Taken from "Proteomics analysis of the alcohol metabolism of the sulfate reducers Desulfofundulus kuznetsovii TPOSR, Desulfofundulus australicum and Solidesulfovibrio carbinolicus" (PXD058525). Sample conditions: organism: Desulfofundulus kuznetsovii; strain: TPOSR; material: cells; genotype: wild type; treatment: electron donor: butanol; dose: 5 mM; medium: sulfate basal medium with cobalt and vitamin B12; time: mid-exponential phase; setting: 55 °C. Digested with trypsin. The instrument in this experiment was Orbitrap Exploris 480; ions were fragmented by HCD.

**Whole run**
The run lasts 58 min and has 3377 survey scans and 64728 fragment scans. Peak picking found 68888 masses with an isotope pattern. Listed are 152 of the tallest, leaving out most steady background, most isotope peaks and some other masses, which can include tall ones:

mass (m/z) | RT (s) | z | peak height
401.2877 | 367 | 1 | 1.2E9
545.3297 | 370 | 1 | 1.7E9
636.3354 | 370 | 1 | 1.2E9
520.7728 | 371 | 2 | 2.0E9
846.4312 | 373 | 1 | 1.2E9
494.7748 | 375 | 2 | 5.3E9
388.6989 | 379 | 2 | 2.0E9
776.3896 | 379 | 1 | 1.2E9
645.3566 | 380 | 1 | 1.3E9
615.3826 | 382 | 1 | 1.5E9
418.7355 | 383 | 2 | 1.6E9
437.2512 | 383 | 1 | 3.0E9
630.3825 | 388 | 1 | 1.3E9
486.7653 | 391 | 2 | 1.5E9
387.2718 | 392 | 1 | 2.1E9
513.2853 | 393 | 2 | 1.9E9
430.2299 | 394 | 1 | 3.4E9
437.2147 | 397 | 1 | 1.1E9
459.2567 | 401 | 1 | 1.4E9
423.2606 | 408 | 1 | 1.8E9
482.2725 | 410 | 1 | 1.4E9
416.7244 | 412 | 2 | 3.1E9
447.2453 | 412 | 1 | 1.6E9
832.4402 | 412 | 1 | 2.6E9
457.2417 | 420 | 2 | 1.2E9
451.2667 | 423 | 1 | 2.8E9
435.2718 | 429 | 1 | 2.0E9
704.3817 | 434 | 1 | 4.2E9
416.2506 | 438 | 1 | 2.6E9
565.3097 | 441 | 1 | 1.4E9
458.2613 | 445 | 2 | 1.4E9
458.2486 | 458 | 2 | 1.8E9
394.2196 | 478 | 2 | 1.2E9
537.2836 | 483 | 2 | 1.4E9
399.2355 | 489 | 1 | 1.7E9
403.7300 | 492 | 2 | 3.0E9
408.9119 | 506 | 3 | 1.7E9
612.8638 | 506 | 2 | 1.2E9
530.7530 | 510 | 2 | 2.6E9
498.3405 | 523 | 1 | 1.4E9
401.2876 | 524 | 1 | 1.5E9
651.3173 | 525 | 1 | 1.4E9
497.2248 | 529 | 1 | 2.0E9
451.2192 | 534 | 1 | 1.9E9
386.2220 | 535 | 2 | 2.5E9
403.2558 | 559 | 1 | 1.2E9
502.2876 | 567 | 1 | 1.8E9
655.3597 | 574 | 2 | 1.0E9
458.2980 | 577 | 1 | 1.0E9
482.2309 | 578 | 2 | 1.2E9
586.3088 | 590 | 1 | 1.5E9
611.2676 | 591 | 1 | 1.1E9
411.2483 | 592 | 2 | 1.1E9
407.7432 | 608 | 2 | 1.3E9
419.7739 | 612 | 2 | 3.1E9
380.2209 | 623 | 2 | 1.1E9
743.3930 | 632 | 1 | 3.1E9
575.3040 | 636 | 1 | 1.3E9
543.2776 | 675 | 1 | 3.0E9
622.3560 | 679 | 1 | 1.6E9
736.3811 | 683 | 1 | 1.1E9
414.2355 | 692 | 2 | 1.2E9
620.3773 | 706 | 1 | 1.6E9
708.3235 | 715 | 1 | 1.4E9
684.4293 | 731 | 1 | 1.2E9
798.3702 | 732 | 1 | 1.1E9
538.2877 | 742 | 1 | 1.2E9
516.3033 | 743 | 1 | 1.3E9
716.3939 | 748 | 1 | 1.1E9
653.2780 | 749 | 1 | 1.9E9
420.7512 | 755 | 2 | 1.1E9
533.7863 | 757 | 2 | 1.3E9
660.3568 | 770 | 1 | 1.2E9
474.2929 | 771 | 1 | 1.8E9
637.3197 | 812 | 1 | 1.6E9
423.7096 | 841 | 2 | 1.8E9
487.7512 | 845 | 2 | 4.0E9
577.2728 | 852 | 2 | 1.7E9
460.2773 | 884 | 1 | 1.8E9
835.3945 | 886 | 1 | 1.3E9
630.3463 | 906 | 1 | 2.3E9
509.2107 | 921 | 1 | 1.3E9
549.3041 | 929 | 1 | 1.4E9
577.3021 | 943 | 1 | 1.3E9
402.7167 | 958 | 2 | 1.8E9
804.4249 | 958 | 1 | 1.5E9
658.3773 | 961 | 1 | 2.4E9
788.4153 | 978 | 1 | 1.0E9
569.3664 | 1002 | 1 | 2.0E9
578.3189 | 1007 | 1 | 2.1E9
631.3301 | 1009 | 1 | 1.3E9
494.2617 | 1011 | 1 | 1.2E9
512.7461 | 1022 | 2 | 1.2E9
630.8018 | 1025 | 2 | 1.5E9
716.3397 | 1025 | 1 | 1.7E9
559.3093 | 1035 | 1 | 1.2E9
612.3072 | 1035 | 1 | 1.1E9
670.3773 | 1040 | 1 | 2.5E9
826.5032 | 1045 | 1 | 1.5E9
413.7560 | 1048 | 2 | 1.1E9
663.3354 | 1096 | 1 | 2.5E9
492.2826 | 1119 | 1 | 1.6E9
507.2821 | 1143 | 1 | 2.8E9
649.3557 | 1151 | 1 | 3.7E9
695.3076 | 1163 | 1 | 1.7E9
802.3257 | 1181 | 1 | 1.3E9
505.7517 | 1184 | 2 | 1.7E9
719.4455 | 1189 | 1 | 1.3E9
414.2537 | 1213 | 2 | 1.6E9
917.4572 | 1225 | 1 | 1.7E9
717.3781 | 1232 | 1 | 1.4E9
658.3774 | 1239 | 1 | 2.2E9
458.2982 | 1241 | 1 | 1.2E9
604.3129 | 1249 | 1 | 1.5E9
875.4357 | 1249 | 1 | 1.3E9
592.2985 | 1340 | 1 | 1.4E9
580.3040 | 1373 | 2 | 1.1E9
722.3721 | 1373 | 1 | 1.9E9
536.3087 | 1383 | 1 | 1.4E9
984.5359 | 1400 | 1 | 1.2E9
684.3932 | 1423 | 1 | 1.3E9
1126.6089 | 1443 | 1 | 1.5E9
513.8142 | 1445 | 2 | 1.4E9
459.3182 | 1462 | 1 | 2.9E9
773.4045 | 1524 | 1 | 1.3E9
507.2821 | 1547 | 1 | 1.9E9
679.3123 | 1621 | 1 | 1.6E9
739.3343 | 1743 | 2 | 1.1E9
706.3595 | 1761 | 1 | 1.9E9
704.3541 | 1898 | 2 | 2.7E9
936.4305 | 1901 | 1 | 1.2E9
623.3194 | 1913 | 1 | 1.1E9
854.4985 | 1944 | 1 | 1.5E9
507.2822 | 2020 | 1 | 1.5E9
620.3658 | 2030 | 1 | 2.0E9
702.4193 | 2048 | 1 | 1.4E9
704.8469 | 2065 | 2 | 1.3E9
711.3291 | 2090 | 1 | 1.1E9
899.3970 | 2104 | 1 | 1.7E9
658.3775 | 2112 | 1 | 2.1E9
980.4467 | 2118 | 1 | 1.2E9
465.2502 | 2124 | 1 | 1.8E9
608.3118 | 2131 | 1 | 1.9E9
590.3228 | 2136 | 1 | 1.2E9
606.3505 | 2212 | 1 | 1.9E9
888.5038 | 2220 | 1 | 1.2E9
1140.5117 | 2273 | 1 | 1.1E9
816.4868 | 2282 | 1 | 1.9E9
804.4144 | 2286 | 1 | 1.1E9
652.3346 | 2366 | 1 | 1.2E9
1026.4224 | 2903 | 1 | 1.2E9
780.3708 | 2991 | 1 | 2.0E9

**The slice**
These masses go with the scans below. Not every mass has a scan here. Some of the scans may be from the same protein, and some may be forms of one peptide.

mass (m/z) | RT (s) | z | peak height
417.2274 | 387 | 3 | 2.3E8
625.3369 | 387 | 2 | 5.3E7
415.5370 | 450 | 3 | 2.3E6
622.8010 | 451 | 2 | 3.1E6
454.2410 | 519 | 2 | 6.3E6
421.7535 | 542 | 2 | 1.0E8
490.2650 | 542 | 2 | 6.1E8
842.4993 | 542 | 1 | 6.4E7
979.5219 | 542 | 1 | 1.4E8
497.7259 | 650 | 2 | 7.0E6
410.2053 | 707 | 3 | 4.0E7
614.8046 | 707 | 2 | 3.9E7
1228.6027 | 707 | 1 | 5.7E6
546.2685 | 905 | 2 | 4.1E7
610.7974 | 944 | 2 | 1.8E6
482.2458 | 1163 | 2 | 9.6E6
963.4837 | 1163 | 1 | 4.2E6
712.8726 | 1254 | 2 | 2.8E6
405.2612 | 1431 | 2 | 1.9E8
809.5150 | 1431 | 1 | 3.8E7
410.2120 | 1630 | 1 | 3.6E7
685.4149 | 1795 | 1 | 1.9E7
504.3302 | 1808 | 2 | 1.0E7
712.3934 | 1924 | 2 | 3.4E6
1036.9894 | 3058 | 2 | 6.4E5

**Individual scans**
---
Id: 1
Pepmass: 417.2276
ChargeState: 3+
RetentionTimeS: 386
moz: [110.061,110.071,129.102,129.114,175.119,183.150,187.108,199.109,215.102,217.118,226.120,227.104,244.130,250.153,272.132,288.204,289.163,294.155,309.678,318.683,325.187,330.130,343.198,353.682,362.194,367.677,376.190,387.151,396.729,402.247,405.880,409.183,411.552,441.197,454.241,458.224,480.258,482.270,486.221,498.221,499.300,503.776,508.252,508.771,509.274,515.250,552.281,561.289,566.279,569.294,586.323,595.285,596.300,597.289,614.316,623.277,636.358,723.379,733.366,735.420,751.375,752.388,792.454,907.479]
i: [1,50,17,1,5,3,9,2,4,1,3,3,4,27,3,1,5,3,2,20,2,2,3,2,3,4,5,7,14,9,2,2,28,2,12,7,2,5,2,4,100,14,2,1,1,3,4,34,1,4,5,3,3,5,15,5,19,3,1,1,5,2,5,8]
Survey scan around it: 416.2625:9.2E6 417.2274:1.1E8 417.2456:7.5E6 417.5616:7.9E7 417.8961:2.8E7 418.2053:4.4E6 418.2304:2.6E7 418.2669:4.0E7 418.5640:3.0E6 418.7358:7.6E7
Assignments:
m/z 175.119: y1
m/z 289.163: y2
m/z 402.247: y3
m/z 499.300: y4
m/z 250.153: y4^2+
m/z 636.358: y5
m/z 318.683: y5^2+
m/z 735.420: y6
m/z 792.454: y7
m/z 396.729: y7^2+
m/z 907.479: y8
m/z 454.241: y8^2+
m/z 503.776: y9^2+
m/z 561.289: y10^2+
m/z 244.130: b2
m/z 343.198: b3
m/z 458.224: b4
m/z 515.250: b5
m/z 614.316: b6
m/z 751.375: b7
m/z 376.190: b7^2+
m/z 272.132: y2-17
m/z 482.270: y4-17
m/z 552.281: y10-18^2+
m/z 226.120: b2-18
m/z 227.104: b2-17
m/z 325.187: b3-18
m/z 441.197: b4-17
m/z 498.221: b5-17
m/z 596.300: b6-18
m/z 597.289: b6-17
m/z 733.366: b7-18
m/z 367.677: b7-17^2+
m/z 586.323: a6
m/z 723.379: a7
m/z 411.552: p-17^3+
m/z 187.108: internal-DV-28
m/z 215.102: internal-DV
m/z 294.155: internal-GVH
m/z 330.130: internal-DVD
m/z 387.151: internal-DVDG
m/z 409.183: internal-DGVH
m/z 110.071: imm H
m/z 129.114: imm R
Peptide matches:
1. KDVDGVHPINR | high, 99%

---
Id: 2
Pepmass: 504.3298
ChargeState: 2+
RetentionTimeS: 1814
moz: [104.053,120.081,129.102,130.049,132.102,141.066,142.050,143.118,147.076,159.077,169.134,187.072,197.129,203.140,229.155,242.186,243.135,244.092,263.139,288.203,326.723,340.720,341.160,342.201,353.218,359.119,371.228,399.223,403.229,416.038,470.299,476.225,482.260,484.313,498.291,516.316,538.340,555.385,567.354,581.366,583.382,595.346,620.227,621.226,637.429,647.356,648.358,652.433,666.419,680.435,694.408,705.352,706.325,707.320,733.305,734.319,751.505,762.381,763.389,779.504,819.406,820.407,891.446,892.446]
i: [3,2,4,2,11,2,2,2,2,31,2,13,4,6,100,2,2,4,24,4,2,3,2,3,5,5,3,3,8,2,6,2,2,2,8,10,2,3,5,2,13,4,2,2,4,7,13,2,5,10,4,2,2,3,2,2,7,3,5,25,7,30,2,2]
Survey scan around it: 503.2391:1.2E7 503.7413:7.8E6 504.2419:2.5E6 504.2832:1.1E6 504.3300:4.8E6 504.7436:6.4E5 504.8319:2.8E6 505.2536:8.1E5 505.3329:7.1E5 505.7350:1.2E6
Assignments:
m/z 132.102: y1
m/z 229.155: y2
m/z 581.366: b6
m/z 680.435: b7
m/z 779.504: b8
m/z 751.505: a8
Peptide matches:
1. LASIPVVVPL | low, 50%
2. another sequence or form | low, 50%

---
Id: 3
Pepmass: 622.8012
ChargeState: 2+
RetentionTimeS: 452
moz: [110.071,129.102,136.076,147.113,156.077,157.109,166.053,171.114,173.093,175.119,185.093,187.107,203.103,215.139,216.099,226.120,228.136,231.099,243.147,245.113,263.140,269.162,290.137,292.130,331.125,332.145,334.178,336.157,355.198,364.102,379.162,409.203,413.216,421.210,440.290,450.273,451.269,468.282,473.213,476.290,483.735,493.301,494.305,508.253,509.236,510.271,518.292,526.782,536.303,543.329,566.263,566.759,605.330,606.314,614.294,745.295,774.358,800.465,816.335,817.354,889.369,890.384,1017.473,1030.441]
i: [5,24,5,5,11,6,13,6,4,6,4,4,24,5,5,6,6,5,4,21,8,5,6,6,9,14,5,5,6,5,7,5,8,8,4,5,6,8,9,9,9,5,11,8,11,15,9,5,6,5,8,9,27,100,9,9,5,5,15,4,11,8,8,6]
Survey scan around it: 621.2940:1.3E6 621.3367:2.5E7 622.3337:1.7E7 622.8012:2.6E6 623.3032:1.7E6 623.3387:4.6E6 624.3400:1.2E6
Assignments:
m/z 166.053: y1
m/z 336.157: y3
m/z 473.213: y4
m/z 774.358: y7
m/z 889.369: y8
m/z 1017.473: y9
m/z 509.236: y9^2+
m/z 566.263: y10^2+
m/z 228.136: b2
m/z 483.735: b9^2+
m/z 215.139: y2-64
m/z 614.294: p-17^2+
m/z 110.071: imm H
Peptide matches:
1. LNKDDSVHGIM[Oxidation] | high, 99%

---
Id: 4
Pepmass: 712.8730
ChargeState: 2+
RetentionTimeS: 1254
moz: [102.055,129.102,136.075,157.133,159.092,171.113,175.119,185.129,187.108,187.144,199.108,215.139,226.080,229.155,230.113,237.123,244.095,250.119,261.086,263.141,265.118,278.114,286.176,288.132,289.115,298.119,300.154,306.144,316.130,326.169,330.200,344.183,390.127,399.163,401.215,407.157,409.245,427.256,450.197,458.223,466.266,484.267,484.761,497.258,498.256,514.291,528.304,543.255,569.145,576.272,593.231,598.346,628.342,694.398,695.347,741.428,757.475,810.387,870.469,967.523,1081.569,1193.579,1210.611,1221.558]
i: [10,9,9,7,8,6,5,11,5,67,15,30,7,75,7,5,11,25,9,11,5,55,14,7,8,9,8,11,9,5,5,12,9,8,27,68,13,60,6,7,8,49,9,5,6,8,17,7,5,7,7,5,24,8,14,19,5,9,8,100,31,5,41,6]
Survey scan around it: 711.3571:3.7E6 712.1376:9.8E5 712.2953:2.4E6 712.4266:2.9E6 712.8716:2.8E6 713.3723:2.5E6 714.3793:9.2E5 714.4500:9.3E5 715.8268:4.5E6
Assignments:
m/z 175.119: y1
m/z 401.215: y3
m/z 628.342: y5
m/z 741.428: y6
m/z 870.469: y7
m/z 967.523: y8
m/z 484.267: y8^2+
m/z 1081.569: y9
m/z 1210.611: y10
m/z 215.139: b2
m/z 344.183: b3
m/z 458.223: b4
m/z 1193.579: y10-17
m/z 326.169: b3-18
m/z 187.144: a2
m/z 226.080: internal-EN-18
m/z 244.095: internal-EN
m/z 102.055: imm E
Peptide matches:
1. TIENPEINLPER | high, 99%

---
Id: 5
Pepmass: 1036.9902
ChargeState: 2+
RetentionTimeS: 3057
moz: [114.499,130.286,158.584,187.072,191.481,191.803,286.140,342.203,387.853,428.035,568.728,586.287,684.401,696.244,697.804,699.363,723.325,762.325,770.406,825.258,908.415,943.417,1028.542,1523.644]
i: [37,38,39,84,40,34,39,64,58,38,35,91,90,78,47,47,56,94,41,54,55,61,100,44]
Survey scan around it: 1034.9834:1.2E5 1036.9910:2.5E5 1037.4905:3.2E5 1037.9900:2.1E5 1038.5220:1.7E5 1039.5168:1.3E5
Assignments: no assignments
Peptide matches: no confident match

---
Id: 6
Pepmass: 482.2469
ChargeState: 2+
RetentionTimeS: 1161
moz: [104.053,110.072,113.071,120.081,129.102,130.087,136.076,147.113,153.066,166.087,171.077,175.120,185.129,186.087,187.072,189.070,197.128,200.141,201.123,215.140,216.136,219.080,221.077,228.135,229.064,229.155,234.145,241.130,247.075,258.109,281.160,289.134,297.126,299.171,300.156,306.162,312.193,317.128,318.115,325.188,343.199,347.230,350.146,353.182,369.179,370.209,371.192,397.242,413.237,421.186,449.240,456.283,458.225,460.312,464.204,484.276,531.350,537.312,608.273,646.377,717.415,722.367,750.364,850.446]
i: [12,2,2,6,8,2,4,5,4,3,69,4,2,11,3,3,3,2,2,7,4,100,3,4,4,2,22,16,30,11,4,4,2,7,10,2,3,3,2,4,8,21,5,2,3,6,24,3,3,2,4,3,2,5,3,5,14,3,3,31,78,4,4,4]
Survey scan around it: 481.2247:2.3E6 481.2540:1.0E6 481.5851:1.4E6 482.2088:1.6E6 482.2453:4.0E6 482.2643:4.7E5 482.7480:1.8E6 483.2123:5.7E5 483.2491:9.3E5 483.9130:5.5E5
Assignments:
m/z 147.113: y1
m/z 234.145: y2
m/z 347.230: y3
m/z 460.312: y4
m/z 531.350: y5
m/z 646.377: y6
m/z 717.415: y7
m/z 247.075: b2
m/z 318.115: b3
m/z 129.102: y1-18
m/z 130.087: y1-17
m/z 216.136: y2-18
m/z 229.064: b2-18
m/z 219.080: a2
m/z 185.129: internal-AI
m/z 187.072: internal-AD
m/z 201.123: internal-IS
m/z 258.109: internal-ADA
m/z 300.156: internal-DAI
m/z 371.192: internal-ADAI
m/z 413.237: internal-DAII
m/z 104.053: imm M
Peptide matches:
1. DMADAIISK | high, 99%

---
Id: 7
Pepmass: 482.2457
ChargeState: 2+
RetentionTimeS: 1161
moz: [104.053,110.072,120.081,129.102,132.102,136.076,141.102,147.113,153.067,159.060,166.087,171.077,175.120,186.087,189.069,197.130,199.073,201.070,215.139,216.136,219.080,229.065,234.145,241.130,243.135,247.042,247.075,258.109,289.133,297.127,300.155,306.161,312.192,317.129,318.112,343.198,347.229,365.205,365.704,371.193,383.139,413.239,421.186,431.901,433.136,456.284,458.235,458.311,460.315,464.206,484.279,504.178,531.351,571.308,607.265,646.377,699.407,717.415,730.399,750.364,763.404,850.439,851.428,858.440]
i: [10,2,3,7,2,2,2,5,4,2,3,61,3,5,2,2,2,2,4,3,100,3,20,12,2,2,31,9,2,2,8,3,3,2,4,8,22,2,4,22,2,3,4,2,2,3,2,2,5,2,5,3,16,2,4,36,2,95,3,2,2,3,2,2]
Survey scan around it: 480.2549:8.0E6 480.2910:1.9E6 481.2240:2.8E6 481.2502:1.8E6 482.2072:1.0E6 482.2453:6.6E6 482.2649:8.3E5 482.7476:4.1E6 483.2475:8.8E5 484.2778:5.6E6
The same precursor as scan 6 and at about the same time. Recurring here: scan 6's b3, y1, y2, y3, y4, y5, y6 and y7.
Assignments:
m/z 147.113: y1
m/z 234.145: y2
m/z 347.229: y3
m/z 460.315: y4
m/z 531.351: y5
m/z 646.377: y6
m/z 717.415: y7
m/z 247.075: b2
m/z 318.112: b3
m/z 433.136: b4
m/z 504.178: b5
m/z 129.102: y1-18
m/z 216.136: y2-18
m/z 699.407: y7-18
m/z 229.065: b2-18
m/z 219.080: a2
m/z 258.109: internal-ADA
m/z 300.155: internal-DAI
m/z 371.193: internal-ADAI
m/z 413.239: internal-DAII
m/z 104.053: imm M
Peptide matches:
1. DMADAIISK | high, 99%

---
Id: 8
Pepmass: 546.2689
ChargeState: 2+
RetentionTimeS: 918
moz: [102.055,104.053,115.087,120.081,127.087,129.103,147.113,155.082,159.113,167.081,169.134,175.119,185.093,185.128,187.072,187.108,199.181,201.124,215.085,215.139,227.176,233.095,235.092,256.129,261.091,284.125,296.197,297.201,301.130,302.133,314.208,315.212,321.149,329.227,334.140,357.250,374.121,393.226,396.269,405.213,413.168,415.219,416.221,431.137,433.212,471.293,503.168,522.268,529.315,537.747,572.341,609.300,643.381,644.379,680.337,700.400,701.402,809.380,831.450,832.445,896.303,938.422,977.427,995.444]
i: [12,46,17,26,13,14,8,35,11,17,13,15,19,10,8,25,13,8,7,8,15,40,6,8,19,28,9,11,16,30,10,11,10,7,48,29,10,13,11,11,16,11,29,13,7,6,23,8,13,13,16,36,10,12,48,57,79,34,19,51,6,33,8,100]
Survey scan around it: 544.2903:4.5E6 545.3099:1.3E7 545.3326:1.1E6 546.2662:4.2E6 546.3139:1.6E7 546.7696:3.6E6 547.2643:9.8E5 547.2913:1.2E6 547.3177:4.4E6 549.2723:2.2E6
Assignments:
m/z 147.113: y1
m/z 357.250: y3
m/z 471.293: y4
m/z 572.341: y5
m/z 643.381: y6
m/z 700.400: y7
m/z 416.221: y8^2+
m/z 261.091: b2
m/z 129.103: y1-18
m/z 374.121: b3-18
m/z 102.055: a1
m/z 233.095: a2
m/z 537.747: p-17^2+
m/z 104.053: imm M
Peptide matches:
1. EMMGATNPLK | high, 99%

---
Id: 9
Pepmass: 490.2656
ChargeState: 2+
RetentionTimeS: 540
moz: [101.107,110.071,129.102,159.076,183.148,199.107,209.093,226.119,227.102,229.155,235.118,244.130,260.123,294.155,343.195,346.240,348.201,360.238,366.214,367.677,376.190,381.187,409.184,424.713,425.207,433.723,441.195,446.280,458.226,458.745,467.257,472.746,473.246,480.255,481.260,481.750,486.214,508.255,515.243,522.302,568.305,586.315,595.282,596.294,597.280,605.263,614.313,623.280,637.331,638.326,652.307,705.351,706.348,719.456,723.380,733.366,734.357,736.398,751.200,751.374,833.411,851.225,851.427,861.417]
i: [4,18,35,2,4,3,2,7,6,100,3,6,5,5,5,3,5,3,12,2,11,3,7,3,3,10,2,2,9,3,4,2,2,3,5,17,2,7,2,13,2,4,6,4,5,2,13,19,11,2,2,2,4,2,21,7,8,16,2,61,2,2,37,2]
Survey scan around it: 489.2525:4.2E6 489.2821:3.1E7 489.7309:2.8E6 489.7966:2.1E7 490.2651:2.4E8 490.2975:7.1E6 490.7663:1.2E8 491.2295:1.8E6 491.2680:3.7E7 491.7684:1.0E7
Against scan 1, this peptide measures about 270.14 Da lighter. Recurring here: scan 1's b2, b3, b4, b5, b6, b7 and b7^2+. Moved by the same mass: scan 1's y4 to 229.155 (y2 here), y5 to 366.214 (y3 here), y7 to 522.302 (y5 here), y8 to 637.331 (y6 here).
Assignments:
m/z 229.155: y2
m/z 366.214: y3
m/z 522.302: y5
m/z 637.331: y6
m/z 736.398: y7
m/z 851.427: y8
m/z 244.130: b2
m/z 343.195: b3
m/z 458.226: b4
m/z 515.243: b5
m/z 614.313: b6
m/z 751.374: b7
m/z 376.190: b7^2+
m/z 424.713: b8^2+
m/z 348.201: y3-18
m/z 833.411: y8-18
m/z 226.119: b2-18
m/z 227.102: b2-17
m/z 441.195: b4-17
m/z 597.280: b6-17
m/z 733.366: b7-18
m/z 367.677: b7-17^2+
m/z 101.107: a1
m/z 586.315: a6
m/z 723.380: a7
m/z 481.260: p-18^2+
m/z 481.750: p-17^2+
m/z 235.118: internal-HP
m/z 294.155: internal-GVH
m/z 409.184: internal-DGVH
m/z 110.071: imm H
Peptide matches:
1. KDVDGVHPI | high, 99%

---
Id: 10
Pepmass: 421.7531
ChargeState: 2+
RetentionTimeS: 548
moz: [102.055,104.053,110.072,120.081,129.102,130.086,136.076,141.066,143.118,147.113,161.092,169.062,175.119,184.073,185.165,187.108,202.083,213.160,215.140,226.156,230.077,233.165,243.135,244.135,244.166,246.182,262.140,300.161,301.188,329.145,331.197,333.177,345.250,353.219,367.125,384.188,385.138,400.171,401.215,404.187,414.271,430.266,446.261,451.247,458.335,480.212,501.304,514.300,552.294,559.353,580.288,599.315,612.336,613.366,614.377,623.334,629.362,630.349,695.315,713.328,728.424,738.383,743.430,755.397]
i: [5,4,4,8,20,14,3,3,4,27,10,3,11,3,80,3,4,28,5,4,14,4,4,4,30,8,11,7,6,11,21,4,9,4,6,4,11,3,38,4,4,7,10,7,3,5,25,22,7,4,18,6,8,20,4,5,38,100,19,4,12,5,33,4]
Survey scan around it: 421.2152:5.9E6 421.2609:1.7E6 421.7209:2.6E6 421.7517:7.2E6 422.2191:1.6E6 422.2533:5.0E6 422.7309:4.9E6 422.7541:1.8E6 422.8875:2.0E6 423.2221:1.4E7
Assignments:
m/z 147.113: y1
m/z 244.166: y2
m/z 331.197: y3
m/z 430.266: y4
m/z 501.304: y5
m/z 630.349: y6
m/z 743.430: y7
m/z 213.160: b2
m/z 129.102: y1-18
m/z 130.086: y1-17
m/z 226.156: y2-18
m/z 612.336: y6-18
m/z 185.165: a2
m/z 187.108: internal-VS
m/z 215.140: internal-LE-28
m/z 243.135: internal-LE
m/z 102.055: imm E
Peptide matches:
1. VLEAVSPK | high, 99%

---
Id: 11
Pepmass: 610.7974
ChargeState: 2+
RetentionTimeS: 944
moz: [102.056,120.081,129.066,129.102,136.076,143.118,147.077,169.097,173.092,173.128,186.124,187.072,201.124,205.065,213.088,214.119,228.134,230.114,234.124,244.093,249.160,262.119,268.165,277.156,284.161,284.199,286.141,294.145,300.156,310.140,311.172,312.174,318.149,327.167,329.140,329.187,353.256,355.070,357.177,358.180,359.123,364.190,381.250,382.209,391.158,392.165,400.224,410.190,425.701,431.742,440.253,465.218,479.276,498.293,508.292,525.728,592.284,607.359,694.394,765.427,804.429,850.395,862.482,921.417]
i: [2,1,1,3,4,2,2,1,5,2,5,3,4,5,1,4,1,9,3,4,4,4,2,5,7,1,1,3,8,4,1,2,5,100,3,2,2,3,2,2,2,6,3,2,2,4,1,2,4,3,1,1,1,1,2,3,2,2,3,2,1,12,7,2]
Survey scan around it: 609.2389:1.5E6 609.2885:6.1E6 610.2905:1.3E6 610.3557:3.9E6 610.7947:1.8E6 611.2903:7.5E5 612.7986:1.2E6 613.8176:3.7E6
Assignments:
m/z 508.292: y4
m/z 607.359: y5
m/z 694.394: y6
m/z 765.427: y7
m/z 862.482: y8
m/z 431.742: y8^2+
m/z 129.066: b2
m/z 244.093: b3
m/z 359.123: b4
m/z 136.076: imm Y
Peptide matches:
1. AGDDPASVVYAR | fairly high, 85%
2. another sequence or form | very low, 15%

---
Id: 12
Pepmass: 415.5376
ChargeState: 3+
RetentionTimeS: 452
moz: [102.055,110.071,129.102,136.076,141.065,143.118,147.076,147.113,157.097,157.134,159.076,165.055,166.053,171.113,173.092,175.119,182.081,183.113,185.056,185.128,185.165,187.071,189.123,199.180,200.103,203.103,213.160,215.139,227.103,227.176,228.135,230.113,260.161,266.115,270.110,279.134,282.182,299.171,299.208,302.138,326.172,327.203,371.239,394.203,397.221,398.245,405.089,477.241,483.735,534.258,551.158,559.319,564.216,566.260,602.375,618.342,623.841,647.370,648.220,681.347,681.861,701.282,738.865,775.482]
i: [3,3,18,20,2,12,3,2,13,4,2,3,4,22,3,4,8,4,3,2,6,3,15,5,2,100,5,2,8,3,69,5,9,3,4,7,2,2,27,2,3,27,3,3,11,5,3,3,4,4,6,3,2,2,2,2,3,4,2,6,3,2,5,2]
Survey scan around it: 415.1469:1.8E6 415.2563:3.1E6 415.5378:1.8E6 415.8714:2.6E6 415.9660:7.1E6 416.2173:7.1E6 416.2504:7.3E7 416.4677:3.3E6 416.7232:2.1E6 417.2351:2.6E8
Assignments: no assignments
Peptide matches: none found

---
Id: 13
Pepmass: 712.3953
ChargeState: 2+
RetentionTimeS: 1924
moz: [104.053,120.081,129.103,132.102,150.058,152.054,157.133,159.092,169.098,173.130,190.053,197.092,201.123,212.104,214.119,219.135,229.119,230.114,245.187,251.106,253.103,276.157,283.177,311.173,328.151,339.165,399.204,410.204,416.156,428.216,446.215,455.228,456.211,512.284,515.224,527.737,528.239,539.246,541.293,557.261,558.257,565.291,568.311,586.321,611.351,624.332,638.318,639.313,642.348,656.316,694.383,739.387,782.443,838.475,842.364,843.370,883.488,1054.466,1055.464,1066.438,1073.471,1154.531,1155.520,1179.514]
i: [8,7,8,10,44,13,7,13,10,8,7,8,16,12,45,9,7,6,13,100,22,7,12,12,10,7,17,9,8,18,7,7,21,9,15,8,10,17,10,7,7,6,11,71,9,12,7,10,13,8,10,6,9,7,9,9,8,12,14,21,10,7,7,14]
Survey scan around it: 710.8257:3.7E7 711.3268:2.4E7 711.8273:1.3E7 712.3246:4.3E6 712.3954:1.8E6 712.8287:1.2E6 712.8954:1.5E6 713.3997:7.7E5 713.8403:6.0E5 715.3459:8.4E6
Assignments:
m/z 132.102: y1
m/z 219.135: y2
m/z 276.157: y3
m/z 586.321: y7
m/z 782.443: y9
m/z 883.488: y10
m/z 229.119: b2
m/z 428.216: b5
m/z 642.348: b7
m/z 838.475: b9
m/z 568.311: y7-18
m/z 339.165: b4-18
m/z 410.204: b5-18
m/z 624.332: b7-18
m/z 201.123: a2
m/z 212.104: internal-PGG
m/z 214.119: internal-GGV
m/z 311.173: internal-VPGG
m/z 455.228: internal-PGGVGS
Peptide matches:
1. EVAGAITPVPGGVGSL | high, 99%

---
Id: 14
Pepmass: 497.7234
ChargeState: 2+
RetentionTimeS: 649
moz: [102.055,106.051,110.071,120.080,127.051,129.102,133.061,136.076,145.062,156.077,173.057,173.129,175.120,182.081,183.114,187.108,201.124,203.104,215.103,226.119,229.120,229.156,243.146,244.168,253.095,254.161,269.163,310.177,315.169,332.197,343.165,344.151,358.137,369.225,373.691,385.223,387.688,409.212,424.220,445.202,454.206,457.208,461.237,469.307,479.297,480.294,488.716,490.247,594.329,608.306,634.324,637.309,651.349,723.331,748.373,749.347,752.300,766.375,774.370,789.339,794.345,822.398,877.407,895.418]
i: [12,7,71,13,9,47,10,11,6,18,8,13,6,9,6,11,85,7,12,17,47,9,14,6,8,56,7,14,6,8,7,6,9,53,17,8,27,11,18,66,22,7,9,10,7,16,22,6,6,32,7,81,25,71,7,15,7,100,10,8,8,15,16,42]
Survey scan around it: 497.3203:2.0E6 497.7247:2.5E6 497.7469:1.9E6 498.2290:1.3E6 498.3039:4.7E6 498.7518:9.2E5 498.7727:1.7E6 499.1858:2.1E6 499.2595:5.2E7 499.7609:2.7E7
Assignments:
m/z 332.197: y3
m/z 461.237: y4
m/z 608.306: y5
m/z 723.331: y6
m/z 822.398: y7
m/z 173.057: b2
m/z 129.102: y1-18
m/z 201.124: y2-17
m/z 315.169: y3-17
m/z 145.062: a2
m/z 488.716: p-18^2+
m/z 102.055: imm E
m/z 120.080: imm F
Peptide matches:
1. GDVDFENAK | fairly high, 90%

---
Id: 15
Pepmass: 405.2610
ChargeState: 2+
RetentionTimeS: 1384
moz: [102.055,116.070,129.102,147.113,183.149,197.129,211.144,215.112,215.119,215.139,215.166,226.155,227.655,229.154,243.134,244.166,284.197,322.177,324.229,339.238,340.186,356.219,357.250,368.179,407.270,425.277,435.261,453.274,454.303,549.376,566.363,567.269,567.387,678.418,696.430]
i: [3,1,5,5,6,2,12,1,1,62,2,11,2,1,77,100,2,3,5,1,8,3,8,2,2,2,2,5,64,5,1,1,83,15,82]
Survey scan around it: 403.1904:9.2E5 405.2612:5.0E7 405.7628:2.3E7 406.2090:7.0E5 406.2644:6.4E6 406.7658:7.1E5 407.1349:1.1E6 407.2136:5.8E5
Assignments:
m/z 147.113: y1
m/z 244.166: y2
m/z 357.250: y3
m/z 454.303: y4
m/z 227.655: y4^2+
m/z 567.387: y5
m/z 284.197: y5^2+
m/z 696.430: y6
m/z 243.134: b2
m/z 356.219: b3
m/z 453.274: b4
m/z 129.102: y1-18
m/z 226.155: y2-18
m/z 339.238: y3-18
m/z 678.418: y6-18
m/z 435.261: b4-18
m/z 215.139: a2
m/z 425.277: a4
m/z 183.149: internal-LP-28
m/z 211.144: internal-LP
m/z 322.177: internal-ELP-18
m/z 324.229: internal-LPL
m/z 340.186: internal-ELP
m/z 102.055: imm E
Peptide matches:
1. IELPLPK | high, 99%

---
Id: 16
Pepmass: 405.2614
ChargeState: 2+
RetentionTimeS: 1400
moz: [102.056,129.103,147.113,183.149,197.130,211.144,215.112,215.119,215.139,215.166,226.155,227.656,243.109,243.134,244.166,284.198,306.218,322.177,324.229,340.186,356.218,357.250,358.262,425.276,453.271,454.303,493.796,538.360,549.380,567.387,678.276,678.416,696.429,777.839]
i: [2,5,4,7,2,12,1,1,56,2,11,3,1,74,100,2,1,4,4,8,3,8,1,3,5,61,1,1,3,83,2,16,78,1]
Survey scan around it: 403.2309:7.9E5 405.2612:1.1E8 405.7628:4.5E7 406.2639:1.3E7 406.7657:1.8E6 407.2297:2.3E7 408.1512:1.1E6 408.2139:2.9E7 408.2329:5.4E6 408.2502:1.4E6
The same precursor as scan 15 and at about the same time. Shared peaks include scan 15's y1, y2, y3, y4, y4^2+, y5, y5^2+ and y6.
Assignments:
m/z 147.113: y1
m/z 244.166: y2
m/z 357.250: y3
m/z 454.303: y4
m/z 227.656: y4^2+
m/z 567.387: y5
m/z 284.198: y5^2+
m/z 696.429: y6
m/z 243.134: b2
m/z 356.218: b3
m/z 453.271: b4
m/z 129.103: y1-18
m/z 226.155: y2-18
m/z 678.416: y6-18
m/z 215.139: a2
m/z 425.276: a4
m/z 183.149: internal-LP-28
m/z 211.144: internal-LP
m/z 322.177: internal-ELP-18
m/z 324.229: internal-LPL
m/z 340.186: internal-ELP
m/z 102.056: imm E
Peptide matches:
1. IELPLPK | high, 99%

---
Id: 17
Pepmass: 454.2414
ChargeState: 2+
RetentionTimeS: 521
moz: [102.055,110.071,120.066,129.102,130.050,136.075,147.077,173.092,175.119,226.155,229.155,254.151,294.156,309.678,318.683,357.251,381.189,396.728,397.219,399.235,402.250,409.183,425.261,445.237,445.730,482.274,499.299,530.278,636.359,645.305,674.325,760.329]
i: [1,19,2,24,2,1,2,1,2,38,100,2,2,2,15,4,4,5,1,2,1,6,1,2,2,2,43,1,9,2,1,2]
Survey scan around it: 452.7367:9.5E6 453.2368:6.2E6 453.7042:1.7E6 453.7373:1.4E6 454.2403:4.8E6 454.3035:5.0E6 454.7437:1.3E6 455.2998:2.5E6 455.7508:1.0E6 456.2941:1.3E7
Against scan 1, the neutral mass is about 342.19 Da lighter. Shared peaks include that scan's y1, y3, y4, y5, y5^2+ and y7^2+. Shifted by that mass: that scan's b7 to 409.183 (b4 here).
Assignments:
m/z 175.119: y1
m/z 402.250: y3
m/z 499.299: y4
m/z 636.359: y5
m/z 318.683: y5^2+
m/z 396.728: y7^2+
m/z 409.183: b4
m/z 482.274: y4-17
m/z 381.189: a4
m/z 445.237: p-18^2+
m/z 445.730: p-17^2+
m/z 294.156: internal-GVH
m/z 110.071: imm H
Peptide matches:
1. DGVHPINR | high, 99%

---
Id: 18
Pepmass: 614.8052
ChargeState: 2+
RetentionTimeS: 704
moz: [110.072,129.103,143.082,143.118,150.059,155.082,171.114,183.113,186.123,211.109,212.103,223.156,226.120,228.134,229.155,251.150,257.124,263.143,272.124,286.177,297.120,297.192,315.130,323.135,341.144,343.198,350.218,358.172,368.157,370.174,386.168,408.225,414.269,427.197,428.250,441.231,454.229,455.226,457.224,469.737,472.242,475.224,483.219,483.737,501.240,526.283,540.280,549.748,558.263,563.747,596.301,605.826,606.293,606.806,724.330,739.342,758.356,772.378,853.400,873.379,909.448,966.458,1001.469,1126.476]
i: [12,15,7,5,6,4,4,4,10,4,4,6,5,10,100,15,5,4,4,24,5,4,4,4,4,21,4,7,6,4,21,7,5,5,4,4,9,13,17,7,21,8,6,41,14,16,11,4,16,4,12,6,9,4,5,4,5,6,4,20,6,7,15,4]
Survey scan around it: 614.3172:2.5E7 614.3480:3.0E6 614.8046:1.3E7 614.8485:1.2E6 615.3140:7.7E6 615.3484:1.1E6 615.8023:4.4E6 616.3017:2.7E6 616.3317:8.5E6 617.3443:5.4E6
Compared with scan 3, the neutral mass is about 15.99 Da lighter. Recurring here: that scan's b2 and b9^2+. Shifted by that mass: that scan's y1 to 150.059, y4 to 457.224, y7 to 758.356, y8 to 873.379, y9 to 1001.469.
Assignments:
m/z 150.059: y1
m/z 263.143: y2
m/z 457.224: y4
m/z 758.356: y7
m/z 873.379: y8
m/z 1001.469: y9
m/z 501.240: y9^2+
m/z 558.263: y10^2+
m/z 228.134: b2
m/z 772.378: b7
m/z 909.448: b8
m/z 455.226: b8^2+
m/z 966.458: b9
m/z 483.737: b9^2+
m/z 540.280: b10^2+
m/z 549.748: y10-17^2+
m/z 211.109: b2-17
m/z 454.229: b4-17
m/z 475.224: b9-17^2+
m/z 606.293: p-17^2+
m/z 358.172: internal-NKD
m/z 110.072: imm H
Peptide matches:
1. LNKDDSVHGIM | high, 99%

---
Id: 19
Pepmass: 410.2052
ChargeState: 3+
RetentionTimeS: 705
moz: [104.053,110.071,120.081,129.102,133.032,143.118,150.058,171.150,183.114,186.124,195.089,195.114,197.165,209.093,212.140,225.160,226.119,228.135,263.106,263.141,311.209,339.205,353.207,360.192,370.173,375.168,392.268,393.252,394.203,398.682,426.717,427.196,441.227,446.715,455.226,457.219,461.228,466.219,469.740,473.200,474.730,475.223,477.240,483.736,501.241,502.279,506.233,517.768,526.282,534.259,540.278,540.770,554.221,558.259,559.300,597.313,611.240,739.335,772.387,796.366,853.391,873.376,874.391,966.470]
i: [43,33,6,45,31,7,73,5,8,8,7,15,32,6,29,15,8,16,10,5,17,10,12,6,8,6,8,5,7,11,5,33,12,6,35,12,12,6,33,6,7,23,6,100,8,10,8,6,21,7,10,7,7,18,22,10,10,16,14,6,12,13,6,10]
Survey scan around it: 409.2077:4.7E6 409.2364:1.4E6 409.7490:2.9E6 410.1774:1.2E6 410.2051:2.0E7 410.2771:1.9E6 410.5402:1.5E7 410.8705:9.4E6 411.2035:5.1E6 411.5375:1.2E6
The same neutral mass as scan 18, at another charge and at about the same time. Shared peaks include scan 18's b9^2+, b10^2+, y1, y2, y4, y8, y9^2+ and y10^2+.
Assignments:
m/z 150.058: y1
m/z 263.141: y2
m/z 457.219: y4
m/z 873.376: y8
m/z 501.241: y9^2+
m/z 558.259: y10^2+
m/z 228.135: b2
m/z 772.387: b7
m/z 455.226: b8^2+
m/z 966.470: b9
m/z 483.736: b9^2+
m/z 540.278: b10^2+
m/z 339.205: b3-17
m/z 446.715: b8-17^2+
m/z 474.730: b9-18^2+
m/z 475.223: b9-17^2+
m/z 195.089: internal-HG
m/z 473.200: internal-NKDD
m/z 104.053: imm M
m/z 110.071: imm H
Peptide matches:
1. LNKDDSVHGIM | high, 99%

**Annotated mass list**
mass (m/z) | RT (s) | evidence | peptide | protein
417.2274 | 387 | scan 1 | KDVDGVHPINR | folD
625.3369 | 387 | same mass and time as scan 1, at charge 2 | KDVDGVHPINR | folD
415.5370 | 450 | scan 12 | unknown | -
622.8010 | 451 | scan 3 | LNKDDSVHGIM[Oxidation] | folD
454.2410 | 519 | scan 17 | DGVHPINR | folD
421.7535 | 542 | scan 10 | VLEAVSPK | folD
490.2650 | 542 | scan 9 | KDVDGVHPI | folD
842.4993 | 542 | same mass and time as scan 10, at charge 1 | VLEAVSPK | folD
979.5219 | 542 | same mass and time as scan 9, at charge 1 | KDVDGVHPI | folD
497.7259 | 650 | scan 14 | GDVDFENAK | folD
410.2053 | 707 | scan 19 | LNKDDSVHGIM | folD
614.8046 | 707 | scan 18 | LNKDDSVHGIM | folD
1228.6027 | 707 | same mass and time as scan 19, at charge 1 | LNKDDSVHGIM | folD
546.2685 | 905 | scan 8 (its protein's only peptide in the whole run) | EMMGATNPLK | ndk (rests on one peptide)
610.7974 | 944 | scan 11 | AGDDPASVVYAR | folD
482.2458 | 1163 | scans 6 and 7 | DMADAIISK | Isocitrate dehydrogenase (NAD+) (A0A1M6ISS6)
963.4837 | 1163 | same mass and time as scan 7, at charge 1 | DMADAIISK | Isocitrate dehydrogenase (NAD+) (A0A1M6ISS6)
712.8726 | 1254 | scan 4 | TIENPEINLPER | Predicted transposase YdaD (A0A1M4ZY65)
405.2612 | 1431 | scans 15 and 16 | IELPLPK | folD
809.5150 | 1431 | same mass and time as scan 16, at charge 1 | IELPLPK | folD
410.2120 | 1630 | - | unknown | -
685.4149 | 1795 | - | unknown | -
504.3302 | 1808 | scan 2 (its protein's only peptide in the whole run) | LASIPVVVPL (uncertain) | Iron complex transport system ATP-binding protein (A0A1M4SMI8), if the peptide is right (rests on one peptide)
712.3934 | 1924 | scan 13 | EVAGAITPVPGGVGSL | folD
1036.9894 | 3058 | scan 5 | unknown | -

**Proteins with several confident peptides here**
- Scans 1, 3, 9, 10, 11, 13, 14, 15, 16, 17, 18 and 19: 9 peptides of Bifunctional protein FolD (folD, A0A1M6I5N1, Desulfofundulus thermosubterraneus). These scans cover residues 40-51, 85-102, 109-127 and 240-264 of its 283 residues.